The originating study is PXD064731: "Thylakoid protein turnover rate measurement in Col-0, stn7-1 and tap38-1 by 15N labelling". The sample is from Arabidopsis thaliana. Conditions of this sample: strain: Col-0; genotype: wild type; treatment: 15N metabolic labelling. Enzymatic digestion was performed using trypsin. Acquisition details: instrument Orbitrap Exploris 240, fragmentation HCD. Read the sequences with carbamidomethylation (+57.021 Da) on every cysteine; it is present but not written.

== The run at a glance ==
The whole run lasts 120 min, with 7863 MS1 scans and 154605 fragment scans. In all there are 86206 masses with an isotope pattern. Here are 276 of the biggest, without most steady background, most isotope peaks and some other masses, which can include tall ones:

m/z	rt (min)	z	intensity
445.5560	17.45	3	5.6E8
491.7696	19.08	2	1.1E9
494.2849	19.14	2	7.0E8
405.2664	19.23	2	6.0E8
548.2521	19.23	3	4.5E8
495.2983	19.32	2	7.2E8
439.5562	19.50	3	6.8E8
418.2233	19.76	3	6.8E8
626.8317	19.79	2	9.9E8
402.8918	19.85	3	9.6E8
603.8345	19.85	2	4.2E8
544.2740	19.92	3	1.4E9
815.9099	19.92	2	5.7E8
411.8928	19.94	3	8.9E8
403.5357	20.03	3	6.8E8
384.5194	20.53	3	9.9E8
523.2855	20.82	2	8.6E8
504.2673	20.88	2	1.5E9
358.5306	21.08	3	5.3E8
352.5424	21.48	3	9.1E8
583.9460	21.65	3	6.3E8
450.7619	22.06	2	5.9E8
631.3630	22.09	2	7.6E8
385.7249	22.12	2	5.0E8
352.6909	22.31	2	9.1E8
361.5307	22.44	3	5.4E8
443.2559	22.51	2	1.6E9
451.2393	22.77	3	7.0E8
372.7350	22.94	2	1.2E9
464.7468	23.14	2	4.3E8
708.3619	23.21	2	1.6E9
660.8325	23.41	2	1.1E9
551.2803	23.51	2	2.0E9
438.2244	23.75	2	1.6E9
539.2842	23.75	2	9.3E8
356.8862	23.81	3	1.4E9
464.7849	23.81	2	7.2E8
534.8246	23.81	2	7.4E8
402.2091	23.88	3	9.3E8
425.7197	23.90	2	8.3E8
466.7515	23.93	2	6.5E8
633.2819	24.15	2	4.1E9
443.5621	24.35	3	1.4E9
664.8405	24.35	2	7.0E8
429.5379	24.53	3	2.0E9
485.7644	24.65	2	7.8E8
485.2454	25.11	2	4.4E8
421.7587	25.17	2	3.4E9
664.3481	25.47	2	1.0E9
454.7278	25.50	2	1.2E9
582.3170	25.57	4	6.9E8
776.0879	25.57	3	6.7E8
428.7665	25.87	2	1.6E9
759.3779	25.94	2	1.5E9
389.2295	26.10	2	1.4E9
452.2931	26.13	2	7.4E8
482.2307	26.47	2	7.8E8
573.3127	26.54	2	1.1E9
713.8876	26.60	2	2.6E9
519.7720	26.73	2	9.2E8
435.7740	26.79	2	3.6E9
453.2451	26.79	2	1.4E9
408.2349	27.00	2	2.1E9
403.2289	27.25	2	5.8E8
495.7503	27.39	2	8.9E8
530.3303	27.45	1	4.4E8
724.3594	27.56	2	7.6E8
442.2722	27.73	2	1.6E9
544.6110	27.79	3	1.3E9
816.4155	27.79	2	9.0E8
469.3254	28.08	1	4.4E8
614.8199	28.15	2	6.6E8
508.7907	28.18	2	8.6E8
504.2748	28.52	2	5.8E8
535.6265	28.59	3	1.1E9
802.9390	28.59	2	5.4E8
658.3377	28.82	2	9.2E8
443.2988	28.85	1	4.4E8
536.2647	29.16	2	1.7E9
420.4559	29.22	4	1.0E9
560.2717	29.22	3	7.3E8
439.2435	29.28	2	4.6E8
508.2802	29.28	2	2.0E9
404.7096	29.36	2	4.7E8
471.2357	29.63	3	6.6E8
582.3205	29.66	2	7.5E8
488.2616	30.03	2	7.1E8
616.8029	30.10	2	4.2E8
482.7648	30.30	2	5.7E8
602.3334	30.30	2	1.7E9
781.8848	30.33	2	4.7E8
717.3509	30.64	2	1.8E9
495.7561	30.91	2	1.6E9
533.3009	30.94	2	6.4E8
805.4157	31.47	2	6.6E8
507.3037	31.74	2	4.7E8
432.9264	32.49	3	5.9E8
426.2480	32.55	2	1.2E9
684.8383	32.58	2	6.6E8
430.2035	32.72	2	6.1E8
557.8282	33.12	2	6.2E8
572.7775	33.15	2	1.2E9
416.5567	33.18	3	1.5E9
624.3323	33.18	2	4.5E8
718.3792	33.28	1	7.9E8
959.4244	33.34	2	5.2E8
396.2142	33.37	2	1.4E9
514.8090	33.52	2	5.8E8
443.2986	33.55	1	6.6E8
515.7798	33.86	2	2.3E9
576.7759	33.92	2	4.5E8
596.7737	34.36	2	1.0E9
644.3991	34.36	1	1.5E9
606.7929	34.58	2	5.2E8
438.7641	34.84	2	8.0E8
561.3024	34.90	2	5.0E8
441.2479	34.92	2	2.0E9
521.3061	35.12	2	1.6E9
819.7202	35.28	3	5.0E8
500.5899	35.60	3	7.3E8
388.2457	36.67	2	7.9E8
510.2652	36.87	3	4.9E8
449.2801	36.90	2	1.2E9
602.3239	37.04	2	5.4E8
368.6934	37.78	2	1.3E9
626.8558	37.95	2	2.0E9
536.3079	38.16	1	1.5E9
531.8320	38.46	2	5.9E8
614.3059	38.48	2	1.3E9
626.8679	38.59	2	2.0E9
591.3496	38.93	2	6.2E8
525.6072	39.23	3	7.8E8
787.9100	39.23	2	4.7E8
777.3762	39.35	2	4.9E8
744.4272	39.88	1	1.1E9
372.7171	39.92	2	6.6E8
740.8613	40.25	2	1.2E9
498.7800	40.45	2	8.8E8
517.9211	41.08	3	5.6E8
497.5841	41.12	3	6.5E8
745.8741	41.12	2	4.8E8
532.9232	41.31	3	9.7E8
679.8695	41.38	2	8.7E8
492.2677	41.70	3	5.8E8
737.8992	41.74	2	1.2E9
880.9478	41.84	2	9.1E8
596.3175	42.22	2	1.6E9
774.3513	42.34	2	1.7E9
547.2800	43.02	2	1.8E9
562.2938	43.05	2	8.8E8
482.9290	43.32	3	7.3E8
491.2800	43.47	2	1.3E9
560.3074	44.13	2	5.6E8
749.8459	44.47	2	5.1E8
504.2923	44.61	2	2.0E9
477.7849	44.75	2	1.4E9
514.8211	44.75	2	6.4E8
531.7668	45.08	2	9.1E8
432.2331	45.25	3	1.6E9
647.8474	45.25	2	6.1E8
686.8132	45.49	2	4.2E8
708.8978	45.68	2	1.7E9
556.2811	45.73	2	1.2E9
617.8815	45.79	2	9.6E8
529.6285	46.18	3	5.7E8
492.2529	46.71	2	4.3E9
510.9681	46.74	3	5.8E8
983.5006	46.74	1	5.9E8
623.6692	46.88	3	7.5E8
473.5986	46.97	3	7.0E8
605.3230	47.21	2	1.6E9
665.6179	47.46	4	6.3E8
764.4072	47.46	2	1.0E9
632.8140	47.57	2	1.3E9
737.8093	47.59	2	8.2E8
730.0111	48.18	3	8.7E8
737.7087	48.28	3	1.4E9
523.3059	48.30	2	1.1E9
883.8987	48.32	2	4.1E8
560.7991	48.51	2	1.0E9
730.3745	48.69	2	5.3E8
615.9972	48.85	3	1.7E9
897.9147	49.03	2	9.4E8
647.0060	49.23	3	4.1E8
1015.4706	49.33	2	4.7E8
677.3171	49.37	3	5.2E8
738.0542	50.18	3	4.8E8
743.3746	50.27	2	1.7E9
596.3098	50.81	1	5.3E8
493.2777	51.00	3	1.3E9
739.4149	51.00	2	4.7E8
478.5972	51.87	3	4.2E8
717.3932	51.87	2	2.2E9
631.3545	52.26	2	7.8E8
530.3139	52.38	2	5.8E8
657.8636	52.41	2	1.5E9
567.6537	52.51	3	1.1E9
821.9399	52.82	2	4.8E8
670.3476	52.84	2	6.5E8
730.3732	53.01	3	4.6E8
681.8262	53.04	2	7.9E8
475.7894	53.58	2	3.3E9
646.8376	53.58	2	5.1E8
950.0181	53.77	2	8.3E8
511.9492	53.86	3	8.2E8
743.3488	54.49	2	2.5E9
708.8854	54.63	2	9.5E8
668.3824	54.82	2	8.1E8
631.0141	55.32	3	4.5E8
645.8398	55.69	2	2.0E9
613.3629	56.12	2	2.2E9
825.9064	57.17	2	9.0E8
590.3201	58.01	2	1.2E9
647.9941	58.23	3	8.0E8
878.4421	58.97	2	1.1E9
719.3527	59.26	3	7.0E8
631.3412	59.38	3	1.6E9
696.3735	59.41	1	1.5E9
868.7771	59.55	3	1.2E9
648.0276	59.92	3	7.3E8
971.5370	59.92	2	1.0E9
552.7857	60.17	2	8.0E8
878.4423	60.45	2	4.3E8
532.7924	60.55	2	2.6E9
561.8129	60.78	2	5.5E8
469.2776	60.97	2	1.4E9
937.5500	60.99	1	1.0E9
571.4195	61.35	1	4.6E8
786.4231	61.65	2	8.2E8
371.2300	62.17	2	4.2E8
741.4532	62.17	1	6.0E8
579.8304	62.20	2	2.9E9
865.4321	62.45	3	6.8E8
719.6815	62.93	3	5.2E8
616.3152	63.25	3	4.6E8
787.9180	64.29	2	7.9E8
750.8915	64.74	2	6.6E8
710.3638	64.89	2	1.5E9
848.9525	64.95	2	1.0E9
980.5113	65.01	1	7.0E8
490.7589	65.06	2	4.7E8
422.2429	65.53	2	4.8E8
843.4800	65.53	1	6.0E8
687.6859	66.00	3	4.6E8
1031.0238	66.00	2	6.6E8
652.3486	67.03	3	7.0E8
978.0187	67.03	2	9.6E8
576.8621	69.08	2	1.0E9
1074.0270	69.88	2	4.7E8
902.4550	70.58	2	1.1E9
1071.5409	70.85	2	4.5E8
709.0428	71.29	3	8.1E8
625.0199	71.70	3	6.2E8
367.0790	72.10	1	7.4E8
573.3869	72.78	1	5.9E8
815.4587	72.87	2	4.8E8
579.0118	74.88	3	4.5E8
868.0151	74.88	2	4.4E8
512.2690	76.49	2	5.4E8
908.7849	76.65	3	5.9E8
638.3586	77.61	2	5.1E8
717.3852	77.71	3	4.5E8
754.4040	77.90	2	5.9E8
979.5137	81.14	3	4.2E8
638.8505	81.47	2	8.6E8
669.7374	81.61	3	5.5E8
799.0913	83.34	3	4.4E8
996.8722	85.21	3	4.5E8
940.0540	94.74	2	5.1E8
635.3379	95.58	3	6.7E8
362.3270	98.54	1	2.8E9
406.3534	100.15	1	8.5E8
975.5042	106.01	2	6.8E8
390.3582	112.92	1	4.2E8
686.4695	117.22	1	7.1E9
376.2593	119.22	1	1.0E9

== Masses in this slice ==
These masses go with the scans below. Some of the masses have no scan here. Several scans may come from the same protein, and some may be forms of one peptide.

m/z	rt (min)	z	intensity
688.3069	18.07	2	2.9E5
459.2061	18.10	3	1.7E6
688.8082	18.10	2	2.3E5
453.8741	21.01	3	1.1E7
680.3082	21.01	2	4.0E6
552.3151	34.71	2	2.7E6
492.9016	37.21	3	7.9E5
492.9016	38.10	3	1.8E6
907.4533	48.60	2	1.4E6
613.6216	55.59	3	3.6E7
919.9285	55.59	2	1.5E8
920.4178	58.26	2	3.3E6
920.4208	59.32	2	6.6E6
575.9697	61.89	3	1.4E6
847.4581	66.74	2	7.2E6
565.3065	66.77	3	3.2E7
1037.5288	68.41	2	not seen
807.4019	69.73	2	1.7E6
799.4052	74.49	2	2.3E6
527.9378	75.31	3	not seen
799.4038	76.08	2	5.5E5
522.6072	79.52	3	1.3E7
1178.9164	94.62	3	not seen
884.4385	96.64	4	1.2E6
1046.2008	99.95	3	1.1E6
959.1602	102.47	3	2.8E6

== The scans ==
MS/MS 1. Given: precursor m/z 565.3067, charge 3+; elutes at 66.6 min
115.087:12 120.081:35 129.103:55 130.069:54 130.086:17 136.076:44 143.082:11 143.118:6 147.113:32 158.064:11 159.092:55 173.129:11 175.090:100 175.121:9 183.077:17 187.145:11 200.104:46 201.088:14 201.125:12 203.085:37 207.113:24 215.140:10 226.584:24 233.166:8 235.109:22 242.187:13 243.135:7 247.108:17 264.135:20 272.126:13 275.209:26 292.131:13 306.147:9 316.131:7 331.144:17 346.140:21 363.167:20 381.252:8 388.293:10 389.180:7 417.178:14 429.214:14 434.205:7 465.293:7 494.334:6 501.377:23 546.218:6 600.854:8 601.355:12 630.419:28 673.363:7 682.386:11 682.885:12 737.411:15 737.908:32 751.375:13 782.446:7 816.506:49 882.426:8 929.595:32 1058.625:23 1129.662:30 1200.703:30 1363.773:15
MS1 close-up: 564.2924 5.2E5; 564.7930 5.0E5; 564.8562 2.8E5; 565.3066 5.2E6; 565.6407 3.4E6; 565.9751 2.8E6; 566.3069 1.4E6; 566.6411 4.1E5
What each peak is: 115.087 int. AA-28, 129.103 y1-18, 130.086 y1-17, 136.076 Y immonium, 143.082 int. AA, 147.113 y1, 159.092 W immonium, 175.090 a2, 183.077 int. AE-18, 200.104 int. AQ, 201.088 int. AE, 203.085 b2, 207.113 int. YA-28, 215.140 int. EL-28, 235.109 int. YA, 242.187 int. LK, 243.135 int. EL, 264.135 int. QY-28, 272.126 int. AAE, 275.209 y2, 292.131 int. QY, 306.147 int. YAA, 316.131 int. WE, 331.144 b3, 363.167 int. AQY, 388.293 y3, 429.214 int. ELW, 434.205 int. AQYA, 465.293 y7(2+), 501.377 y4, 600.854 y10(2+), 630.419 y5, 682.386 y11(2+), 682.885 y11(2+)+i, 737.411 y12-18(2+), 737.908 y12-17(2+), 816.506 y6, 1058.625 y8, 1129.662 y9, 1200.703 y10, 1363.773 y11
Sequences that fit:
1. MAQYAAELWELLKK	confident
From: Ferredoxin--NADP reductase, leaf isozyme 2, chloroplastic (LFNR2, Q8W493)

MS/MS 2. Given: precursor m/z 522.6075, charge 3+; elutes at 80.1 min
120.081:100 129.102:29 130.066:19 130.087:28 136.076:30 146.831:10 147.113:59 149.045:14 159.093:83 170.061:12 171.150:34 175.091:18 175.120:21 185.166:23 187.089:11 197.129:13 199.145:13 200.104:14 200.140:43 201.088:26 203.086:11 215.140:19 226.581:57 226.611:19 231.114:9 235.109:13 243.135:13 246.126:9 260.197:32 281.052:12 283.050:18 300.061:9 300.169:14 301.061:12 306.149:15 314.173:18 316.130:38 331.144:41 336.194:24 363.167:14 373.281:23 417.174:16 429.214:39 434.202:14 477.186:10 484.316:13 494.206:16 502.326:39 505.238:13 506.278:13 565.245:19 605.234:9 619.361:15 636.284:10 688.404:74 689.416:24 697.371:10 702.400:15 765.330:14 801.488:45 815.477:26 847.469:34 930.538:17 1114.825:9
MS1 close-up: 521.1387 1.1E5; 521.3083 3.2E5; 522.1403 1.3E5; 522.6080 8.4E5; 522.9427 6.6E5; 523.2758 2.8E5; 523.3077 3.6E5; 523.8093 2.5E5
Relative to scan 1, this peptide measures about 128.10 Da lighter. The peaks in common include that scan's b2, b3 and y1. Moved by the same mass: that scan's y3 to 260.197 (y2 here), y4 to 373.281 (y3 here), y5 to 502.326 (y4 here), y6 to 688.404 (y5 here), y8 to 930.538 (y7 here).
What each peak is: 129.102 y1-18, 130.087 y1-17, 136.076 Y immonium, 147.113 y1, 159.093 W immonium, 175.091 a2, 203.086 b2, 260.197 y2, 314.173 int. AEL, 331.144 b3, 336.194 y5-17(2+), 363.167 int. AQY, 373.281 y3, 429.214 int. ELW, 434.202 int. AQYA, 477.186 b4-17, 484.316 y4-18, 494.206 b4, 502.326 y4, 565.245 b5, 636.284 b6, 688.404 y5, 765.330 b7, 801.488 y6, 930.538 y7
Sequences that fit:
1. MAQYAAELWELLK	confident
From: Ferredoxin--NADP reductase, leaf isozyme 2, chloroplastic (LFNR2, Q8W493)

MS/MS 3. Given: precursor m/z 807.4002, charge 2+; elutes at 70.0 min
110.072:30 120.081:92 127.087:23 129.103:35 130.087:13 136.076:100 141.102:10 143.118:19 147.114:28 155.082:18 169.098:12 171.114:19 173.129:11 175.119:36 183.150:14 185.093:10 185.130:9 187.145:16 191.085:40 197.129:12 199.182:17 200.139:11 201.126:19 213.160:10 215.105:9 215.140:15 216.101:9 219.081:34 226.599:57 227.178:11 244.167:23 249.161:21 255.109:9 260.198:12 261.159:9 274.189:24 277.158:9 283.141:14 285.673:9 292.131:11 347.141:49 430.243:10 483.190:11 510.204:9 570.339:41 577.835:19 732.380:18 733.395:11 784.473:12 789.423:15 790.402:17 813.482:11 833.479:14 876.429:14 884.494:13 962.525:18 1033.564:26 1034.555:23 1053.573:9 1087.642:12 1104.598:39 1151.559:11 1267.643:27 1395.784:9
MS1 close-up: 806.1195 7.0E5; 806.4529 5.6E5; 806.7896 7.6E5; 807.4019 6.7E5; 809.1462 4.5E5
What each peak is: 129.103 y1-18, 130.087 y1-17, 136.076 Y immonium, 147.114 y1, 155.082 b2-64, 191.085 a2, 219.081 b2, 260.198 y2, 283.141 b3-64, 347.141 b3, 510.204 b4, 833.479 y6, 962.525 y7, 1033.564 y8, 1104.598 y9
Sequences that fit:
1. M(+15.99)AQYAAELW(+31.99)ELLK	probable
From: Ferredoxin--NADP reductase, leaf isozyme 2, chloroplastic (LFNR2, Q8W493)

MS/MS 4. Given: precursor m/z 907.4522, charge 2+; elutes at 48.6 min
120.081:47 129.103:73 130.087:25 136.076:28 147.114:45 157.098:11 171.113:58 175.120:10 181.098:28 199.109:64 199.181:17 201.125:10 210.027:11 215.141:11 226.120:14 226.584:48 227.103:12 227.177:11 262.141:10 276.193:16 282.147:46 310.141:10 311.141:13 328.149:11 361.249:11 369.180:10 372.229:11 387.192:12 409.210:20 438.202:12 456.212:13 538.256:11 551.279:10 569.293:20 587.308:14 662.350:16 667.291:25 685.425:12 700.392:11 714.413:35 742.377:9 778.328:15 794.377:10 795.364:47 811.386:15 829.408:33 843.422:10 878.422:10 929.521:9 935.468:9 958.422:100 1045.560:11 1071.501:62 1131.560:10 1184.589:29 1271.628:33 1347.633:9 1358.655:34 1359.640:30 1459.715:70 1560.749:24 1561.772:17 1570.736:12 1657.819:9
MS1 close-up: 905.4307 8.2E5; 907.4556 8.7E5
What each peak is: 120.081 F immonium, 129.103 a2, 130.087 y1-17, 136.076 Y immonium, 147.114 y1, 157.098 b2, 171.113 int. PT-28, 181.098 int. PT-18, 199.109 int. PT, 199.181 int. LL-28, 201.125 int. SL, 227.177 int. LL, 262.141 y2, 387.192 int. PTTS, 409.210 y3, 538.256 y4, 587.308 int. PTTSSL, 667.291 y5, 778.328 y6-17, 795.364 y6, 829.408 y14(2+), 958.422 y7, 1071.501 y8, 1184.589 y9, 1271.628 y10, 1358.655 y11, 1459.715 y12, 1560.749 y13, 1657.819 y14
Sequences that fit:
1. GVPTTSSLLYQEEFDK	confident
From: Ferredoxin--NADP reductase, leaf isozyme 2, chloroplastic (LFNR2, Q8W493)

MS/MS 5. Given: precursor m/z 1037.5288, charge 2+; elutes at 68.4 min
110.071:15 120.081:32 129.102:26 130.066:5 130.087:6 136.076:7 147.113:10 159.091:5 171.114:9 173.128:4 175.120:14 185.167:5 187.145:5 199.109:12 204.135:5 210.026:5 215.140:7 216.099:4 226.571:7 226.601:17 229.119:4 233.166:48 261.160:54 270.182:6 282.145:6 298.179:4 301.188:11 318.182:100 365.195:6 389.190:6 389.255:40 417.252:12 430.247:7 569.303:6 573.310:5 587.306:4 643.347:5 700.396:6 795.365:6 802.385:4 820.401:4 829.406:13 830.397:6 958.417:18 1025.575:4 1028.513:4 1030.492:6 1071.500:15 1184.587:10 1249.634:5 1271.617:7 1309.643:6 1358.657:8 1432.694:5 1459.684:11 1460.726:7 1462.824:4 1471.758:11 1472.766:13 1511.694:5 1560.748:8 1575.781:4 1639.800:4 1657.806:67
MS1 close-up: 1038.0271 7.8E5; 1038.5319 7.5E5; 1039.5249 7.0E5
Relative to scan 4, this peptide measures about 260.15 Da heavier. Shared peaks include that scan's y8, y9, y10, y11, y12, y13, y14 and y14(2+). Moved by the same mass: scan 4's b2 to 417.252 (b4 here).
What each peak is: 120.081 F immonium, 129.102 y1-18, 130.087 y1-17, 136.076 Y immonium, 147.113 y1, 171.114 int. LG, 199.109 int. PT, 233.166 a2, 261.160 b2, 270.182 int. LGV, 298.179 int. VPT, 318.182 b3, 389.255 a4, 417.252 b4, 587.306 int. PTTSSL, 820.401 y14-18(2+), 829.406 y14(2+), 958.417 y7, 1028.513 prec-18(2+), 1071.500 y8, 1184.587 y9, 1271.617 y10, 1358.657 y11, 1459.684 y12, 1560.748 y13, 1639.800 y14-18, 1657.806 y14
Sequences that fit:
1. FLGVPTTSSLLYQEEFDK	confident
From: Ferredoxin--NADP reductase, leaf isozyme 2, chloroplastic (LFNR2, Q8W493)

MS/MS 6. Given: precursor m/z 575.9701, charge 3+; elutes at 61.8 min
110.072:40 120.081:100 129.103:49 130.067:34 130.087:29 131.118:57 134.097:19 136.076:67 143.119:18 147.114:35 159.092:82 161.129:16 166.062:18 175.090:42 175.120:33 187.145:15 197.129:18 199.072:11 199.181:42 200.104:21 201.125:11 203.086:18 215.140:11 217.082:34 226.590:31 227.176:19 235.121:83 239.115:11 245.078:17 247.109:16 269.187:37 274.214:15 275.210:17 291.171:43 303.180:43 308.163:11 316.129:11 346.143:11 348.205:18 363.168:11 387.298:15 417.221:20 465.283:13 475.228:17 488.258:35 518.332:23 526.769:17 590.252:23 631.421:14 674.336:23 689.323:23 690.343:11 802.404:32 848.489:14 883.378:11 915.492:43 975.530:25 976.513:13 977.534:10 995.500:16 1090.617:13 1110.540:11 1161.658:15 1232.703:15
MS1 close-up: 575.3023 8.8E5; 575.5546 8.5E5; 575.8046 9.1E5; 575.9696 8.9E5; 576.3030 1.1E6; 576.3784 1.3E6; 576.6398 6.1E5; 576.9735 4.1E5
Relative to scan 1, the neutral mass is about 31.99 Da heavier. Recurring here: that scan's b2, y1 and y2. Shifted by that mass: that scan's y6 to 848.489, y8 to 1090.617, y9 to 1161.658, y10 to 1232.703.
What each peak is: 129.103 y1-18, 130.087 y1-17, 136.076 Y immonium, 147.114 y1, 159.092 W immonium, 175.090 a2, 203.086 b2, 275.210 y2, 363.168 int. AQY, 590.252 int. ELW(+31.99)E, 848.489 y6, 1090.617 y8, 1161.658 y9, 1232.703 y10
Sequences that fit:
1. MAQYAAELW(+31.99)ELLKK	likely
From: Ferredoxin--NADP reductase, leaf isozyme 2, chloroplastic (LFNR2, Q8W493), if the peptide is right

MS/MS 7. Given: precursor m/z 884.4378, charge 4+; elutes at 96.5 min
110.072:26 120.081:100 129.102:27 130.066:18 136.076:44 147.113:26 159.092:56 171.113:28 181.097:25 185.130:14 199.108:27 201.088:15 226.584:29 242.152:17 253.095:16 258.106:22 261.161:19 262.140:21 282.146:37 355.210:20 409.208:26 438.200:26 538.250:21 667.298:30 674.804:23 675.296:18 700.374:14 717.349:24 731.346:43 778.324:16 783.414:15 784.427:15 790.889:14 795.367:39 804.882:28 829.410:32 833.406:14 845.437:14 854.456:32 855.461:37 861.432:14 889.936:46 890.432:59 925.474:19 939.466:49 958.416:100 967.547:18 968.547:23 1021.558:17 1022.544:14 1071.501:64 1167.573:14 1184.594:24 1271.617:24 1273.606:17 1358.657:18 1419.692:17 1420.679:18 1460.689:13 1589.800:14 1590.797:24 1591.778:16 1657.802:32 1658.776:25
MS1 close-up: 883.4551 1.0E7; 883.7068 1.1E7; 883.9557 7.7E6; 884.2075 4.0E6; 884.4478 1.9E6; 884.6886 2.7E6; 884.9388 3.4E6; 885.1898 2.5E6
Against scan 5, this peptide measures about 1460.68 Da heavier. The peaks in common include scan 5's y1, y7, y8, y9, y10, y11, y14 and y14(2+).
What each peak is: 110.072 H immonium, 120.081 F immonium, 129.102 y1-18, 136.076 Y immonium, 147.113 y1, 159.092 W immonium, 171.113 int. GL, 181.097 int. PT-18, 185.130 int. LA, 199.108 int. PT, 242.152 int. GLA, 253.095 b2, 261.161 int. LF, 262.140 y2, 409.208 y3, 538.250 y4, 667.298 y5, 674.804 b11(2+), 731.346 b12(2+), 778.324 y6-17, 795.367 y6, 804.882 b13(2+), 829.410 y14(2+), 861.432 b14(2+), 889.936 b15(2+), 890.432 b15(2+)+i, 939.466 b16(2+), 958.416 y7, 1071.501 y8, 1167.573 y9-17, 1184.594 y9, 1271.617 y10, 1358.657 y11, 1657.802 y14
Sequences that fit:
1. HDDYKFN(+0.98)GLAWLFLGVPTTSSLLYQEEFDK	probable
From: Ferredoxin--NADP reductase, leaf isozyme 2, chloroplastic (LFNR2, Q8W493)

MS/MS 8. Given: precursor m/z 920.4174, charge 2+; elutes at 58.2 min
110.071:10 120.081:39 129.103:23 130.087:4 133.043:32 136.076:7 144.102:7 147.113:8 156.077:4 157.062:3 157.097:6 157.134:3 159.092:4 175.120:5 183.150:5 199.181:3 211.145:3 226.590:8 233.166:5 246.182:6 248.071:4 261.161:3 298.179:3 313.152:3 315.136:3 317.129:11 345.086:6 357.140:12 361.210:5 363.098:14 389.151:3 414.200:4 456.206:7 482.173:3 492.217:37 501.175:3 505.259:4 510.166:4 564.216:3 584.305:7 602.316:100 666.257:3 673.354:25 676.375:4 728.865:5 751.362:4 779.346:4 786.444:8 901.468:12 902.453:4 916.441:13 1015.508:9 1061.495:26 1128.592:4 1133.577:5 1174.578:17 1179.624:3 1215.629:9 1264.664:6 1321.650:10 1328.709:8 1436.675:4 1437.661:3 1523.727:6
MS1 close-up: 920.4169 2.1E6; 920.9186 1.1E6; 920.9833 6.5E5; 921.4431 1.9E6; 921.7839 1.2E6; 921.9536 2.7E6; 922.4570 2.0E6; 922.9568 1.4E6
What each peak is: 120.081 F immonium, 129.103 a2, 130.087 y1-17, 133.043 C(cam) immonium, 147.113 y1, 157.097 b2, 233.166 int. FL-28, 246.182 y2, 248.071 int. CS, 261.161 int. FL, 313.152 int. APGS, 317.129 b3, 345.086 int. CSN(+0.98)-18, 357.140 int. PGSD, 361.210 y3, 363.098 int. CSN(+0.98), 389.151 int. LCD, 501.175 b5-18, 505.259 y5, 510.166 int. CSN(+0.98)F, 584.305 y6-18, 602.316 y6, 666.257 b6, 673.354 y7, 779.346 b7, 786.444 y8, 901.468 y9, 1061.495 y10, 1174.578 y11, 1321.650 y12, 1436.675 y13
Sequences that fit:
1. GVCSN(+0.98)FLCDLAPGSDVK	confident
From: Ferredoxin--NADP reductase, leaf isozyme 2, chloroplastic (LFNR2, Q8W493)

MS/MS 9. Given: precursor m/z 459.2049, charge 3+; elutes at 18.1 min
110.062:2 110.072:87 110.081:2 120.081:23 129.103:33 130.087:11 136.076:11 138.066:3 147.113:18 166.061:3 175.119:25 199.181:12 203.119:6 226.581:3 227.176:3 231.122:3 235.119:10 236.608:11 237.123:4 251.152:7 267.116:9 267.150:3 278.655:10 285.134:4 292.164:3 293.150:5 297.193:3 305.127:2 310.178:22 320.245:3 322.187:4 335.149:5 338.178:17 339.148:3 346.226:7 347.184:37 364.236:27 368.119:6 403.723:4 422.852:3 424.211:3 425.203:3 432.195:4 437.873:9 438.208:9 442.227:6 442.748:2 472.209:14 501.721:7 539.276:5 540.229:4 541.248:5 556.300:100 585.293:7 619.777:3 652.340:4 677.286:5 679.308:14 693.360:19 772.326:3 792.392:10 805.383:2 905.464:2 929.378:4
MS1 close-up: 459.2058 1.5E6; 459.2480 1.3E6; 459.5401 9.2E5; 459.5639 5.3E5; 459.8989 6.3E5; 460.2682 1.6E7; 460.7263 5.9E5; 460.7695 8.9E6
What each peak is: 110.072 H immonium, 120.081 F immonium, 129.103 y1-18, 130.087 y1-17, 136.076 Y immonium, 147.113 y1, 267.116 a2, 292.164 y2-18, 293.150 y2-17, 310.178 y2, 339.148 y5(2+), 368.119 int. HDD, 425.203 y3, 437.873 prec-64(3+), 438.208 prec-64(3+)+i, 540.229 y4, 541.248 y8(2+), 677.286 y5, 805.383 y6
Sequences that fit:
1. M(+15.99)FFEKHDDYK	confident
From: Ferredoxin--NADP reductase, leaf isozyme 2, chloroplastic (LFNR2, Q8W493)

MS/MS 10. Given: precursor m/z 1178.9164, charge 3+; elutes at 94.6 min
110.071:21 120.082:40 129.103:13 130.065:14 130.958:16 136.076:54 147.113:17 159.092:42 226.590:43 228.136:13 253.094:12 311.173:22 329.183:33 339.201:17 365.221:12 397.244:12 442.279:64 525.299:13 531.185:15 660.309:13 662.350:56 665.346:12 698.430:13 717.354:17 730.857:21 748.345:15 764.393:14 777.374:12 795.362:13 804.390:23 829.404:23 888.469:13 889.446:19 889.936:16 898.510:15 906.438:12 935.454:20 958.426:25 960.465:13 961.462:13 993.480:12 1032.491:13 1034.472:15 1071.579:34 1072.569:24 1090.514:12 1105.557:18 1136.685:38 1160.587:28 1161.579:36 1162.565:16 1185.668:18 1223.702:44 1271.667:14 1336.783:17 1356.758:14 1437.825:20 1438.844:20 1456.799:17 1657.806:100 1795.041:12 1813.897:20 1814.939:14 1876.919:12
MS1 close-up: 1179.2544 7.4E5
What each peak is: 110.071 H immonium, 120.082 F immonium, 129.103 y1-18, 136.076 Y immonium, 147.113 y1, 159.092 W immonium, 253.094 b2, 531.185 b4, 730.857 b12(2+), 795.362 y6, 804.390 b13(2+), 829.404 y14(2+), 889.446 b15(2+), 958.426 y7, 1090.514 b9, 1657.806 y14, 1813.897 y16, 1876.919 b16
Sequences that fit:
1. HDDYKFNGLAWLFLGVPTTSSLLYQEEFDK with an M+1 precursor	probable
From: Ferredoxin--NADP reductase, leaf isozyme 2, chloroplastic (LFNR2, Q8W493)

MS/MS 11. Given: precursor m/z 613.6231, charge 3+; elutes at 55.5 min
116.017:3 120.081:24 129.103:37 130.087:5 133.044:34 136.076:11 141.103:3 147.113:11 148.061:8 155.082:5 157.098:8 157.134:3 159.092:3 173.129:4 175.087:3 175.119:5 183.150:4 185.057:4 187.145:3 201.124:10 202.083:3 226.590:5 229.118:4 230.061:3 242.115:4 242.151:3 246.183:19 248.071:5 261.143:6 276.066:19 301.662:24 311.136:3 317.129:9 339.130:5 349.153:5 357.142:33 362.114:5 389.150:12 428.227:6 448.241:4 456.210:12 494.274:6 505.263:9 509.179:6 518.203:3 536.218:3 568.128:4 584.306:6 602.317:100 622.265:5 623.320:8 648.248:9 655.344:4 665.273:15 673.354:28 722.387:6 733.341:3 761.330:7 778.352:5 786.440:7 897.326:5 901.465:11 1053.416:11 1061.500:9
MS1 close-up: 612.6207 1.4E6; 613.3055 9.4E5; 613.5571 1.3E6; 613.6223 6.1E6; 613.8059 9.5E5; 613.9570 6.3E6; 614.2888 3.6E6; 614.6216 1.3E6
Against scan 8, the neutral mass is about 0.97 Da lighter. The peaks in common include scan 8's y1, y2, y5, y6, y7, y8, y9 and y10. Moved by the same mass: that scan's b6 to 665.273.
What each peak is: 120.081 F immonium, 129.103 a2, 130.087 y1-17, 133.044 C(cam) immonium, 147.113 y1, 155.082 int. PG, 157.098 b2, 201.124 int. DL-28, 202.083 int. SN, 229.118 int. DL, 230.061 int. CS-18, 242.115 int. PGS, 246.183 y2, 248.071 int. CS, 276.066 int. CD, 301.662 y6(2+), 317.129 b3, 349.153 int. SNF, 357.142 int. PGSD, 362.114 int. CSN, 389.150 int. LCD, 448.241 y4, 456.210 int. PGSDV, 505.263 y5, 509.179 int. CSNF, 518.203 b5, 536.218 int. FLCD, 584.306 y6-18, 602.317 y6, 648.248 b6-17, 655.344 y7-18, 665.273 b6, 673.354 y7, 761.330 b7-17, 778.352 b7, 786.440 y8, 901.465 y9, 1053.416 b9, 1061.500 y10
Sequences that fit:
1. GVCSNFLCDLAPGSDVK	confident
From: Ferredoxin--NADP reductase, leaf isozyme 2, chloroplastic (LFNR2, Q8W493)

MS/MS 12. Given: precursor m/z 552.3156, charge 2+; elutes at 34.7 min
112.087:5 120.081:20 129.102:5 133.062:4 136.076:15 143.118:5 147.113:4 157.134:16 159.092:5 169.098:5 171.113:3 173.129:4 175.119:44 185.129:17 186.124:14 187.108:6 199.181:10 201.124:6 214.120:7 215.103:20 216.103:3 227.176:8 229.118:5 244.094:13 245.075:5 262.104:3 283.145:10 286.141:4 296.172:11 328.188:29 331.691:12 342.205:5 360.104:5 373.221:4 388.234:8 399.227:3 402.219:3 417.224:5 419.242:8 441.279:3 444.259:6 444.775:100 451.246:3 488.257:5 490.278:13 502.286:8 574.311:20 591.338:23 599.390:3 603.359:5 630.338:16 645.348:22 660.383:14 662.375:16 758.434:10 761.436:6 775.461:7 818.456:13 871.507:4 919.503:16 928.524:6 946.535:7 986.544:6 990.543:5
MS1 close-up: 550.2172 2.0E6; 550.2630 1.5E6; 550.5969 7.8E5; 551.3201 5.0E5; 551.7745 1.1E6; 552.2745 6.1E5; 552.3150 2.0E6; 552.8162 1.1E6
What each peak is: 112.087 R-17 immonium, 120.081 F immonium, 157.134 a2, 175.119 y1, 185.129 b2, 402.219 y3-17, 419.242 y3, 451.246 y9-18(2+), 490.278 y4, 603.359 y5, 660.383 y6, 761.436 y7, 818.456 y8, 919.503 y9, 990.543 y10
Sequences that fit:
1. LATGTGIAPFR	confident
From: Ferredoxin--NADP reductase, leaf isozyme 2, chloroplastic (LFNR2, Q8W493)

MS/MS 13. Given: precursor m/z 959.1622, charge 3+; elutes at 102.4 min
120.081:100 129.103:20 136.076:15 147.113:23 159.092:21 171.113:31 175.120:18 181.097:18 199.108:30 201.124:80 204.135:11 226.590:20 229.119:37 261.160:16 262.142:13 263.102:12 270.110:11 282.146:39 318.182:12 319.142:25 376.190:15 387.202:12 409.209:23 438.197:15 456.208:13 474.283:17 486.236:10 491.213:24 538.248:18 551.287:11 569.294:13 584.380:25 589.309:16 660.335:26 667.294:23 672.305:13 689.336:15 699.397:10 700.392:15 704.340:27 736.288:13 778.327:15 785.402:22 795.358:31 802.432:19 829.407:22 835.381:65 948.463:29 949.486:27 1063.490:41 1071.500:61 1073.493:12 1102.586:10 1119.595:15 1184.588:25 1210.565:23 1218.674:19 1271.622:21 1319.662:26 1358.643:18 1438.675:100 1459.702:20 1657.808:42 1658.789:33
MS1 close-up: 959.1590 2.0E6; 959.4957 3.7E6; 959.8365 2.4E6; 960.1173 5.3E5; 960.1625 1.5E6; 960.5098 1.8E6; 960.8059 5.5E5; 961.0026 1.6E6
Against scan 5, the neutral mass is about 801.42 Da heavier. Shared peaks include scan 5's y1, y8, y9, y10, y11, y12, y14 and y14(2+). Shifted by that mass: scan 5's b3 to 1119.595 (b10 here), b4 to 1218.674 (b11 here).
What each peak is: 120.081 F immonium, 129.103 y1-18, 136.076 Y immonium, 147.113 y1, 159.092 W immonium, 171.113 int. GL, 181.097 int. PT-18, 199.108 int. PT, 201.124 int. SL, 261.160 int. LF, 262.142 y2, 263.102 int. FD, 318.182 int. FLG, 319.142 b3, 409.209 y3, 486.236 b5-17, 538.248 y4, 667.294 y5, 672.305 b6-17, 689.336 b6, 778.327 y6-17, 785.402 b7-17, 795.358 y6, 802.432 b7, 829.407 y14(2+), 949.486 b8, 1071.500 y8, 1102.586 b10-17, 1119.595 b10, 1184.588 y9, 1218.674 b11, 1271.622 y10, 1358.643 y11, 1459.702 y12, 1657.808 y14
Sequences that fit:
1. FNGLAWLFLGVPTTSSLLYQEEFDK	confident
From: Ferredoxin--NADP reductase, leaf isozyme 2, chloroplastic (LFNR2, Q8W493)

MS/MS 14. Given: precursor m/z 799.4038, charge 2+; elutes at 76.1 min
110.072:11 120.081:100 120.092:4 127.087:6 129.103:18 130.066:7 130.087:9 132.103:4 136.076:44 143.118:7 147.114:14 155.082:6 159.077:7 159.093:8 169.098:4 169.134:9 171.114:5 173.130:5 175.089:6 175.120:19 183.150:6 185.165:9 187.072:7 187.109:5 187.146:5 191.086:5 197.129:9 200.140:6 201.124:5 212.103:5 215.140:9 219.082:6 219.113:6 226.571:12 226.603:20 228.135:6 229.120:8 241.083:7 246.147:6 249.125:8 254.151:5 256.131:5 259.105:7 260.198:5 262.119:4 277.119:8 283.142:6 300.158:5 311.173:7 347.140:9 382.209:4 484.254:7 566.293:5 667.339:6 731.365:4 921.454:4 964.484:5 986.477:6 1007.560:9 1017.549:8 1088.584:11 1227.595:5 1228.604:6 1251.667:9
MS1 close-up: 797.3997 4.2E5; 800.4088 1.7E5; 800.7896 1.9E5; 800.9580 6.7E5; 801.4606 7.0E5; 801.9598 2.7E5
Relative to scan 3, the neutral mass is about 15.99 Da lighter. Shared peaks include scan 3's b2, b3, y1 and y2.
What each peak is: 129.103 y1-18, 130.087 y1-17, 136.076 Y immonium, 147.114 y1, 155.082 b2-64, 159.093 W immonium, 191.086 a2, 219.082 b2, 260.198 y2, 283.142 b3-64, 347.140 b3, 1251.667 y10
Sequences that fit:
1. M(+15.99)AQYAAELW(+15.99)ELLK	likely
From: Ferredoxin--NADP reductase, leaf isozyme 2, chloroplastic (LFNR2, Q8W493), if the peptide is right

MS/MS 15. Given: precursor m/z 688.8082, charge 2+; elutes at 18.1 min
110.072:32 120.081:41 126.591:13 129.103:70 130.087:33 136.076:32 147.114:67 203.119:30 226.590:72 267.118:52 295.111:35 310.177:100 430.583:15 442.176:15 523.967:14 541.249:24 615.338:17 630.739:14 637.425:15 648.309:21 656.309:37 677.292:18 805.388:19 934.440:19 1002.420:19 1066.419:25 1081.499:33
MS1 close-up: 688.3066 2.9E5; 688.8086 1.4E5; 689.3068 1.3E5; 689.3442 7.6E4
What each peak is: 110.072 H immonium, 120.081 F immonium, 129.103 y1-18, 130.087 y1-17, 136.076 Y immonium, 147.114 y1, 267.118 a2, 295.111 b2, 310.177 y2, 442.176 b3, 541.249 y8(2+), 656.309 prec-64(2+), 677.292 y5, 805.388 y6, 934.440 y7, 1066.419 b8, 1081.499 y8
Sequences that fit:
1. M(+15.99)FFEKHDDYK with an M+1 precursor	confident
From: Ferredoxin--NADP reductase, leaf isozyme 2, chloroplastic (LFNR2, Q8W493)

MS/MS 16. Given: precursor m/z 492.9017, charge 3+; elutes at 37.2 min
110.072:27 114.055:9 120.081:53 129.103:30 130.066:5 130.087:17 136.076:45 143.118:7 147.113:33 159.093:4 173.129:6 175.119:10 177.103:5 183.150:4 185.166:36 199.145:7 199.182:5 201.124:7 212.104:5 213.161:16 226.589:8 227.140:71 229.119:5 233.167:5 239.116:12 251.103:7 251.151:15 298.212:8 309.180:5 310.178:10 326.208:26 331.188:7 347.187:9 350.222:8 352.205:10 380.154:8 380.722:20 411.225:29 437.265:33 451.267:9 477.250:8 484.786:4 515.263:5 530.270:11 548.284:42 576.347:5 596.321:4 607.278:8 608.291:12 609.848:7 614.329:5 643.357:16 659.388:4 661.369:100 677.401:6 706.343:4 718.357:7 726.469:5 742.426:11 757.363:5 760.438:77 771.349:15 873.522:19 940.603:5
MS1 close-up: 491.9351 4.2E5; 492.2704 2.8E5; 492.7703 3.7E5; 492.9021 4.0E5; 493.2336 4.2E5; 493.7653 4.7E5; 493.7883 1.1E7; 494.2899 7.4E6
What each peak is: 114.055 b2-17(2+), 120.081 F immonium, 129.103 y1-18, 130.087 y1-17, 136.076 Y immonium, 147.113 y1, 477.250 y4, 607.278 b5, 608.291 y5, 706.343 b6, 771.349 y6
Sequences that fit:
1. KDN(+0.98)TFVYMCGLK	likely
From: Ferredoxin--NADP reductase, leaf isozyme 2, chloroplastic (LFNR2, Q8W493) (or a close relative), if the peptide is right

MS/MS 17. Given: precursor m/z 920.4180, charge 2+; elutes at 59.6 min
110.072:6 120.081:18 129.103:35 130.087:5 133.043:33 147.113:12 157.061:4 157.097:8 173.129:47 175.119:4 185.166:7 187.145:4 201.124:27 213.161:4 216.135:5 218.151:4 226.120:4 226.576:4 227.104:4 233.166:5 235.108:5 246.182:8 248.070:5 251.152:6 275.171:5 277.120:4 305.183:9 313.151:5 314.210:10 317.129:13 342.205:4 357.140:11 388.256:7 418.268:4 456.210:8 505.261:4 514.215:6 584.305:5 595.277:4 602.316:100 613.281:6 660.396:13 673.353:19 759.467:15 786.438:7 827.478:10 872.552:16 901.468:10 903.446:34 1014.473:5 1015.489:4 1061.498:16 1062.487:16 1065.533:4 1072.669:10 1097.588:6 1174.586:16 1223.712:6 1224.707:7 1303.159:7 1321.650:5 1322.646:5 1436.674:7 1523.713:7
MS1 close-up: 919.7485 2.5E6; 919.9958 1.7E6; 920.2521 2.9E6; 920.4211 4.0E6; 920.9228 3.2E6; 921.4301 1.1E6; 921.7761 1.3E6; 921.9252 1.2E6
The same precursor as scan 8. Shared peaks include scan 8's y6, y7, y8, y9, y10, y11, y12 and y13.
What each peak is: 120.081 F immonium, 129.103 a2, 130.087 y1-17, 133.043 C(cam) immonium, 147.113 y1, 157.097 b2, 226.120 int. APG, 246.182 y2, 248.070 int. CS, 313.151 int. APGS, 317.129 b3, 357.140 int. PGSD, 456.210 int. PGSDV, 505.261 y5, 584.305 y6-18, 602.316 y6, 673.353 y7, 786.438 y8, 901.468 y9, 1061.498 y10, 1174.586 y11, 1321.650 y12, 1322.646 y12+i, 1436.674 y13, 1523.713 y14
Sequences that fit:
1. GVCSN(+0.98)FLCDLAPGSDVK	confident
From: Ferredoxin--NADP reductase, leaf isozyme 2, chloroplastic (LFNR2, Q8W493)

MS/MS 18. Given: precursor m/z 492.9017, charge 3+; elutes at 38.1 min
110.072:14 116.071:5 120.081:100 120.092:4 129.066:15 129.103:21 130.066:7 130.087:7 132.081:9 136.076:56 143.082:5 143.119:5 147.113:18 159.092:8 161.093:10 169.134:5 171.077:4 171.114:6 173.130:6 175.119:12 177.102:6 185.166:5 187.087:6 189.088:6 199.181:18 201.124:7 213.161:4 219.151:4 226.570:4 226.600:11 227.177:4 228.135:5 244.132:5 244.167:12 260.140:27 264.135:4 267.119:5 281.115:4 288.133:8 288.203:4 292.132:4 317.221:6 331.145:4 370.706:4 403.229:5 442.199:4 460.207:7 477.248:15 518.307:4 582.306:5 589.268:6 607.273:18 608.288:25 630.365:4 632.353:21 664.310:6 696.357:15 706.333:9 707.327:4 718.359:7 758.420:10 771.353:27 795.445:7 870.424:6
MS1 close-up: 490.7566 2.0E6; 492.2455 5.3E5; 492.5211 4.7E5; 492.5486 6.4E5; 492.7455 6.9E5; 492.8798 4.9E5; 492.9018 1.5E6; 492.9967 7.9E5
What each peak is: 120.081 F immonium, 129.103 y1-18, 130.087 y1-17, 136.076 Y immonium, 143.119 int. GL-28, 147.113 y1, 171.077 b3-18(2+), 171.114 int. GL, 244.132 b2, 317.221 y3, 331.145 int. CGL, 442.199 b4-18, 460.207 b4, 477.248 y4, 589.268 b5-18, 607.273 b5, 608.288 y5, 706.333 b6, 771.353 y6, 870.424 y7
Sequences that fit:
1. KDN(+0.98)TFVYMCGLK	confident
From: Ferredoxin--NADP reductase, leaf isozyme 2, chloroplastic (LFNR2, Q8W493) (or a close relative)

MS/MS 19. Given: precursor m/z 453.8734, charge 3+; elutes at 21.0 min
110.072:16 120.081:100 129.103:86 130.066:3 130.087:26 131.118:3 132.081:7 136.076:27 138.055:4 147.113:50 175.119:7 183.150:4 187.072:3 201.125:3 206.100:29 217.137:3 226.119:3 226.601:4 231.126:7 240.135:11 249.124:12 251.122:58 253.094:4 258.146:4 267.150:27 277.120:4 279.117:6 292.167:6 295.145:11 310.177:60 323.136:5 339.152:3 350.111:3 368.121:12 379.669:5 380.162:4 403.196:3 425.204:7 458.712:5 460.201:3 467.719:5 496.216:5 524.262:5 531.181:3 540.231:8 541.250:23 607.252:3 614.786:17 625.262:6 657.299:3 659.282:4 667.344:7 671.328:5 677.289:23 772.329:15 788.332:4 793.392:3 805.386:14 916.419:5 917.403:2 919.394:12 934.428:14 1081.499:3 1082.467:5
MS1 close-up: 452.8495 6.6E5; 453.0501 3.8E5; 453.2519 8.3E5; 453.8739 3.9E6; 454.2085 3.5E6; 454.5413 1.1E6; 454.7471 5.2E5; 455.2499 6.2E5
Against scan 9, the neutral mass is about 15.99 Da lighter. Recurring here: that scan's y1, y2, y3, y4, y5, y5(2+), y6 and y8(2+).
What each peak is: 110.072 H immonium, 120.081 F immonium, 129.103 y1-18, 130.087 y1-17, 136.076 Y immonium, 147.113 y1, 240.135 int. EK-18, 249.124 int. FE-28, 251.122 a2, 253.094 int. HD, 258.146 int. EK, 267.150 int. FF-28, 277.120 int. FE, 279.117 b2, 292.167 y2-18, 295.145 int. FF, 310.177 y2, 339.152 y5(2+), 368.121 int. HDD, 403.196 y6(2+), 425.204 y3, 458.712 y7-18(2+), 467.719 y7(2+), 496.216 int. KHDD, 531.181 int. HDDY, 540.231 y4, 541.250 y8(2+), 607.252 b9(2+), 614.786 y9(2+), 659.282 y5-18, 677.289 y5, 805.386 y6, 916.419 y7-18, 917.403 b7-18, 934.428 y7, 1081.499 y8
Sequences that fit:
1. MFFEKHDDYK	confident
From: Ferredoxin--NADP reductase, leaf isozyme 2, chloroplastic (LFNR2, Q8W493)

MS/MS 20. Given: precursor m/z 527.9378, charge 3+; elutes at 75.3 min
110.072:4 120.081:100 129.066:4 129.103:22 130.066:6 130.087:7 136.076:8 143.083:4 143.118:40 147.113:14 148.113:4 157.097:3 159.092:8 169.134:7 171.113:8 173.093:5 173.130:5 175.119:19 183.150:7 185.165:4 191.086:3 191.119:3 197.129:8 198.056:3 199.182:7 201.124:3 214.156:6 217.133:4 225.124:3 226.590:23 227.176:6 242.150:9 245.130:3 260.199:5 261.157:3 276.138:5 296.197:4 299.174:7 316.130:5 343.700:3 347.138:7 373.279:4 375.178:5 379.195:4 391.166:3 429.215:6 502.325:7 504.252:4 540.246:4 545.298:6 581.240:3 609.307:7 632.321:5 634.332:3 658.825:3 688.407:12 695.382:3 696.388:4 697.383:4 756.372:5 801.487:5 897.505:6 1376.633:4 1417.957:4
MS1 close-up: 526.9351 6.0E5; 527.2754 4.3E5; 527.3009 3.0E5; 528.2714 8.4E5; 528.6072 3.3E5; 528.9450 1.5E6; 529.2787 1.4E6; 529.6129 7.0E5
Compared with scan 2, this peptide measures about 15.99 Da heavier. The peaks in common include that scan's y1, y2, y3, y4, y5 and y6. Shifted by that mass: that scan's b3 to 347.138, b5 to 581.240.
What each peak is: 129.103 y1-18, 130.087 y1-17, 136.076 Y immonium, 147.113 y1, 159.092 W immonium, 191.086 a2, 260.199 y2, 347.138 b3, 373.279 y3, 502.325 y4, 581.240 b5, 688.407 y5, 801.487 y6
Sequences that fit:
1. M(+15.99)AQYAAELWELLK	confident
From: Ferredoxin--NADP reductase, leaf isozyme 2, chloroplastic (LFNR2, Q8W493)

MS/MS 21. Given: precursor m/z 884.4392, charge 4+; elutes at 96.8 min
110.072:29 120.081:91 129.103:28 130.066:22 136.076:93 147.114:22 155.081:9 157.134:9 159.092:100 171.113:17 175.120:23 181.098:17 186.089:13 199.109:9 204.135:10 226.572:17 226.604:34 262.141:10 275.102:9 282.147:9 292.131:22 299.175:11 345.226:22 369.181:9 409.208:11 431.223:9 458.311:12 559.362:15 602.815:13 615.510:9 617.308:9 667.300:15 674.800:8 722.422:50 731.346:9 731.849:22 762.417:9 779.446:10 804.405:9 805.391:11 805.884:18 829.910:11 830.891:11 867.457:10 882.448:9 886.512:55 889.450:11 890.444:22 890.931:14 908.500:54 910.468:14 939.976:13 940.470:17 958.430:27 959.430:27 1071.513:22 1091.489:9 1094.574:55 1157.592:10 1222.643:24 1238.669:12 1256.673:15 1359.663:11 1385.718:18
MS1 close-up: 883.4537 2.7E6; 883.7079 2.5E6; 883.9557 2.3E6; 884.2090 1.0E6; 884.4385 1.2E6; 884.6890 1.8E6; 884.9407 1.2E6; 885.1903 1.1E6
The same precursor as scan 7 and at about the same time. Shared peaks include that scan's b11(2+), b12(2+), y1, y2, y3, y5, y7 and y8.
What each peak is: 110.072 H immonium, 120.081 F immonium, 129.103 y1-18, 136.076 Y immonium, 147.114 y1, 159.092 W immonium, 262.141 y2, 409.208 y3, 667.300 y5, 674.800 b11(2+), 731.346 b12(2+), 958.430 y7, 959.430 y7+i, 1071.513 y8, 1091.489 b9, 1222.643 y21(2+)
Sequences that fit:
1. HDDYKFN(+0.98)GLAWLFLGVPTTSSLLYQEEFDK	likely
From: Ferredoxin--NADP reductase, leaf isozyme 2, chloroplastic (LFNR2, Q8W493), if the peptide is right

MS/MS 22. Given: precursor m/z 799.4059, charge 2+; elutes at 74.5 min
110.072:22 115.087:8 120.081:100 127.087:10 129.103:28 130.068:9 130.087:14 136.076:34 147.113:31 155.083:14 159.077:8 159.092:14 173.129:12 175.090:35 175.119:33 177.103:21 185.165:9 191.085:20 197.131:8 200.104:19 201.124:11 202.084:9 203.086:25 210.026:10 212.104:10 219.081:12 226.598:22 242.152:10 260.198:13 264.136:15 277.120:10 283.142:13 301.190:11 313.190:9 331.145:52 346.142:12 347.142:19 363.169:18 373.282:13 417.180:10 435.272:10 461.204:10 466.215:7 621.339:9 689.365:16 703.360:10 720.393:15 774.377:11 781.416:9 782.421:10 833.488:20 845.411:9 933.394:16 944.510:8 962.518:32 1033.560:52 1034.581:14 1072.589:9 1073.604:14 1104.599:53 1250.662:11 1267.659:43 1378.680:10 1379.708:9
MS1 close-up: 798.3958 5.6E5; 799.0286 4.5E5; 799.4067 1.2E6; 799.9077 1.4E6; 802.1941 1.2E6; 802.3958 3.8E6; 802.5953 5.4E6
Compared with scan 3, the neutral mass is about 15.99 Da lighter. The peaks in common include that scan's y1, y2, y6, y7, y8 and y9. Moved by the same mass: scan 3's b2 to 203.086, b3 to 331.145.
What each peak is: 129.103 y1-18, 130.087 y1-17, 136.076 Y immonium, 147.113 y1, 159.092 W immonium, 175.090 a2, 200.104 int. AQ, 203.086 b2, 260.198 y2, 331.145 b3, 363.169 int. AQY, 373.282 y3, 461.204 int. ELW(+31.99), 689.365 y11-18(2+), 703.360 y5-17, 720.393 y5, 833.488 y6, 944.510 y7-18, 962.518 y7, 1033.560 y8, 1104.599 y9, 1267.659 y10, 1378.680 y11-17
Sequences that fit:
1. MAQYAAELW(+31.99)ELLK	probable
From: Ferredoxin--NADP reductase, leaf isozyme 2, chloroplastic (LFNR2, Q8W493)

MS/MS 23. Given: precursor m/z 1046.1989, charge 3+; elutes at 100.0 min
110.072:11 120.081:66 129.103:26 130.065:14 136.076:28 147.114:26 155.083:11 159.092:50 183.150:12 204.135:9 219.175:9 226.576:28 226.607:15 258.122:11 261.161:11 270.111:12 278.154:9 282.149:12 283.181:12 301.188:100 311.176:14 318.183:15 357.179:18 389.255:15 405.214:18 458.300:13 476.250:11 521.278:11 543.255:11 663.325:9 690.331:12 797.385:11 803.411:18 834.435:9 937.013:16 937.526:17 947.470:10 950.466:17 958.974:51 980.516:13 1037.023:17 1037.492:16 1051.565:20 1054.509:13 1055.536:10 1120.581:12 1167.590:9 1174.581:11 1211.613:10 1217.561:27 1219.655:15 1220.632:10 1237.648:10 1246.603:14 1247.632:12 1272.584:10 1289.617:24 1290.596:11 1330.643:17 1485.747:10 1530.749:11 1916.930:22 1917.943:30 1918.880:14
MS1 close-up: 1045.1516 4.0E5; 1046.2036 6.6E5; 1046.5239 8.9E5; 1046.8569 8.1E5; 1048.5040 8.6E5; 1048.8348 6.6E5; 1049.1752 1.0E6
What each peak is: 120.081 F immonium, 129.103 y1-18, 136.076 Y immonium, 147.114 y1, 159.092 W immonium, 278.154 y2, 318.183 int. FLG, 357.179 int. N(+0.98)GLA, 405.214 int. LYQ, 521.278 y4, 690.331 b6, 797.385 y6, 803.411 b7, 950.466 b8, 958.974 y16(2+), 1037.023 y18(2+), 1120.581 b10, 1217.561 y9, 1219.655 b11, 1330.643 y10, 1485.747 y26-18(2+), 1530.749 y12, 1916.930 y16, 1917.943 y16+i
Sequences that fit:
1. FN(+0.98)GLAWLFLGVPTTSSLLYQEEFDKMK with an M+1 precursor	probable
From: Ferredoxin--NADP reductase, leaf isozyme 2, chloroplastic (LFNR2, Q8W493)

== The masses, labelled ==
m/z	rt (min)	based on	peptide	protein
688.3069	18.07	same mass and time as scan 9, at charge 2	M(+15.99)FFEKHDDYK	LFNR2
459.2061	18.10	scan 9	M(+15.99)FFEKHDDYK	LFNR2
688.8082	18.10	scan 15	M(+15.99)FFEKHDDYK with an M+1 precursor	LFNR2
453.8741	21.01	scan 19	MFFEKHDDYK	LFNR2
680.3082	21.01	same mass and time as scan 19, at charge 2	MFFEKHDDYK	LFNR2
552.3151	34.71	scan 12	LATGTGIAPFR	LFNR2
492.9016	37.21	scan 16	KDN(+0.98)TFVYMCGLK (uncertain)	LFNR2 (or a close relative), if the peptide is right
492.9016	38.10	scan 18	KDN(+0.98)TFVYMCGLK	LFNR2 (or a close relative)
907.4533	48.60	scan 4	GVPTTSSLLYQEEFDK	LFNR2
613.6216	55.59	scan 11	GVCSNFLCDLAPGSDVK	LFNR2
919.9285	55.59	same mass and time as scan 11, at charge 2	GVCSNFLCDLAPGSDVK	LFNR2
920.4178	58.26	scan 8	GVCSN(+0.98)FLCDLAPGSDVK	LFNR2
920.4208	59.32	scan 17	GVCSN(+0.98)FLCDLAPGSDVK	LFNR2
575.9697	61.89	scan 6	MAQYAAELW(+31.99)ELLKK (uncertain)	LFNR2, if the peptide is right
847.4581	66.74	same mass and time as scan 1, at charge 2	MAQYAAELWELLKK	LFNR2
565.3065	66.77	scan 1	MAQYAAELWELLKK	LFNR2
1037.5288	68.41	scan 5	FLGVPTTSSLLYQEEFDK	LFNR2
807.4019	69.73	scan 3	M(+15.99)AQYAAELW(+31.99)ELLK	LFNR2
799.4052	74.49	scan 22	MAQYAAELW(+31.99)ELLK	LFNR2
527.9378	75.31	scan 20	M(+15.99)AQYAAELWELLK	LFNR2
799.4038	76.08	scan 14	M(+15.99)AQYAAELW(+15.99)ELLK (uncertain)	LFNR2, if the peptide is right
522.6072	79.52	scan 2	MAQYAAELWELLK	LFNR2
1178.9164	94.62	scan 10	HDDYKFNGLAWLFLGVPTTSSLLYQEEFDK with an M+1 precursor	LFNR2
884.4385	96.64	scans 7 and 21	HDDYKFN(+0.98)GLAWLFLGVPTTSSLLYQEEFDK	LFNR2
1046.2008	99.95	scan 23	FN(+0.98)GLAWLFLGVPTTSSLLYQEEFDKMK with an M+1 precursor	LFNR2
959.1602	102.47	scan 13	FNGLAWLFLGVPTTSSLLYQEEFDK	LFNR2

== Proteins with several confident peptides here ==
- Scans 1, 2, 3, 4, 5, 7, 8, 9, 10, 11, 12, 13, 15, 17, 18, 19, 20, 22 and 23: 11 peptides of Ferredoxin--NADP reductase, leaf isozyme 2, chloroplastic (LFNR2, Q8W493). These scans cover residues 185-201, 223-233, 239-275 and 306-330 of its 369 residues. 1 of the peptides could also come from a close relative. Scans 6, 14, 16 and 21 may belong here too.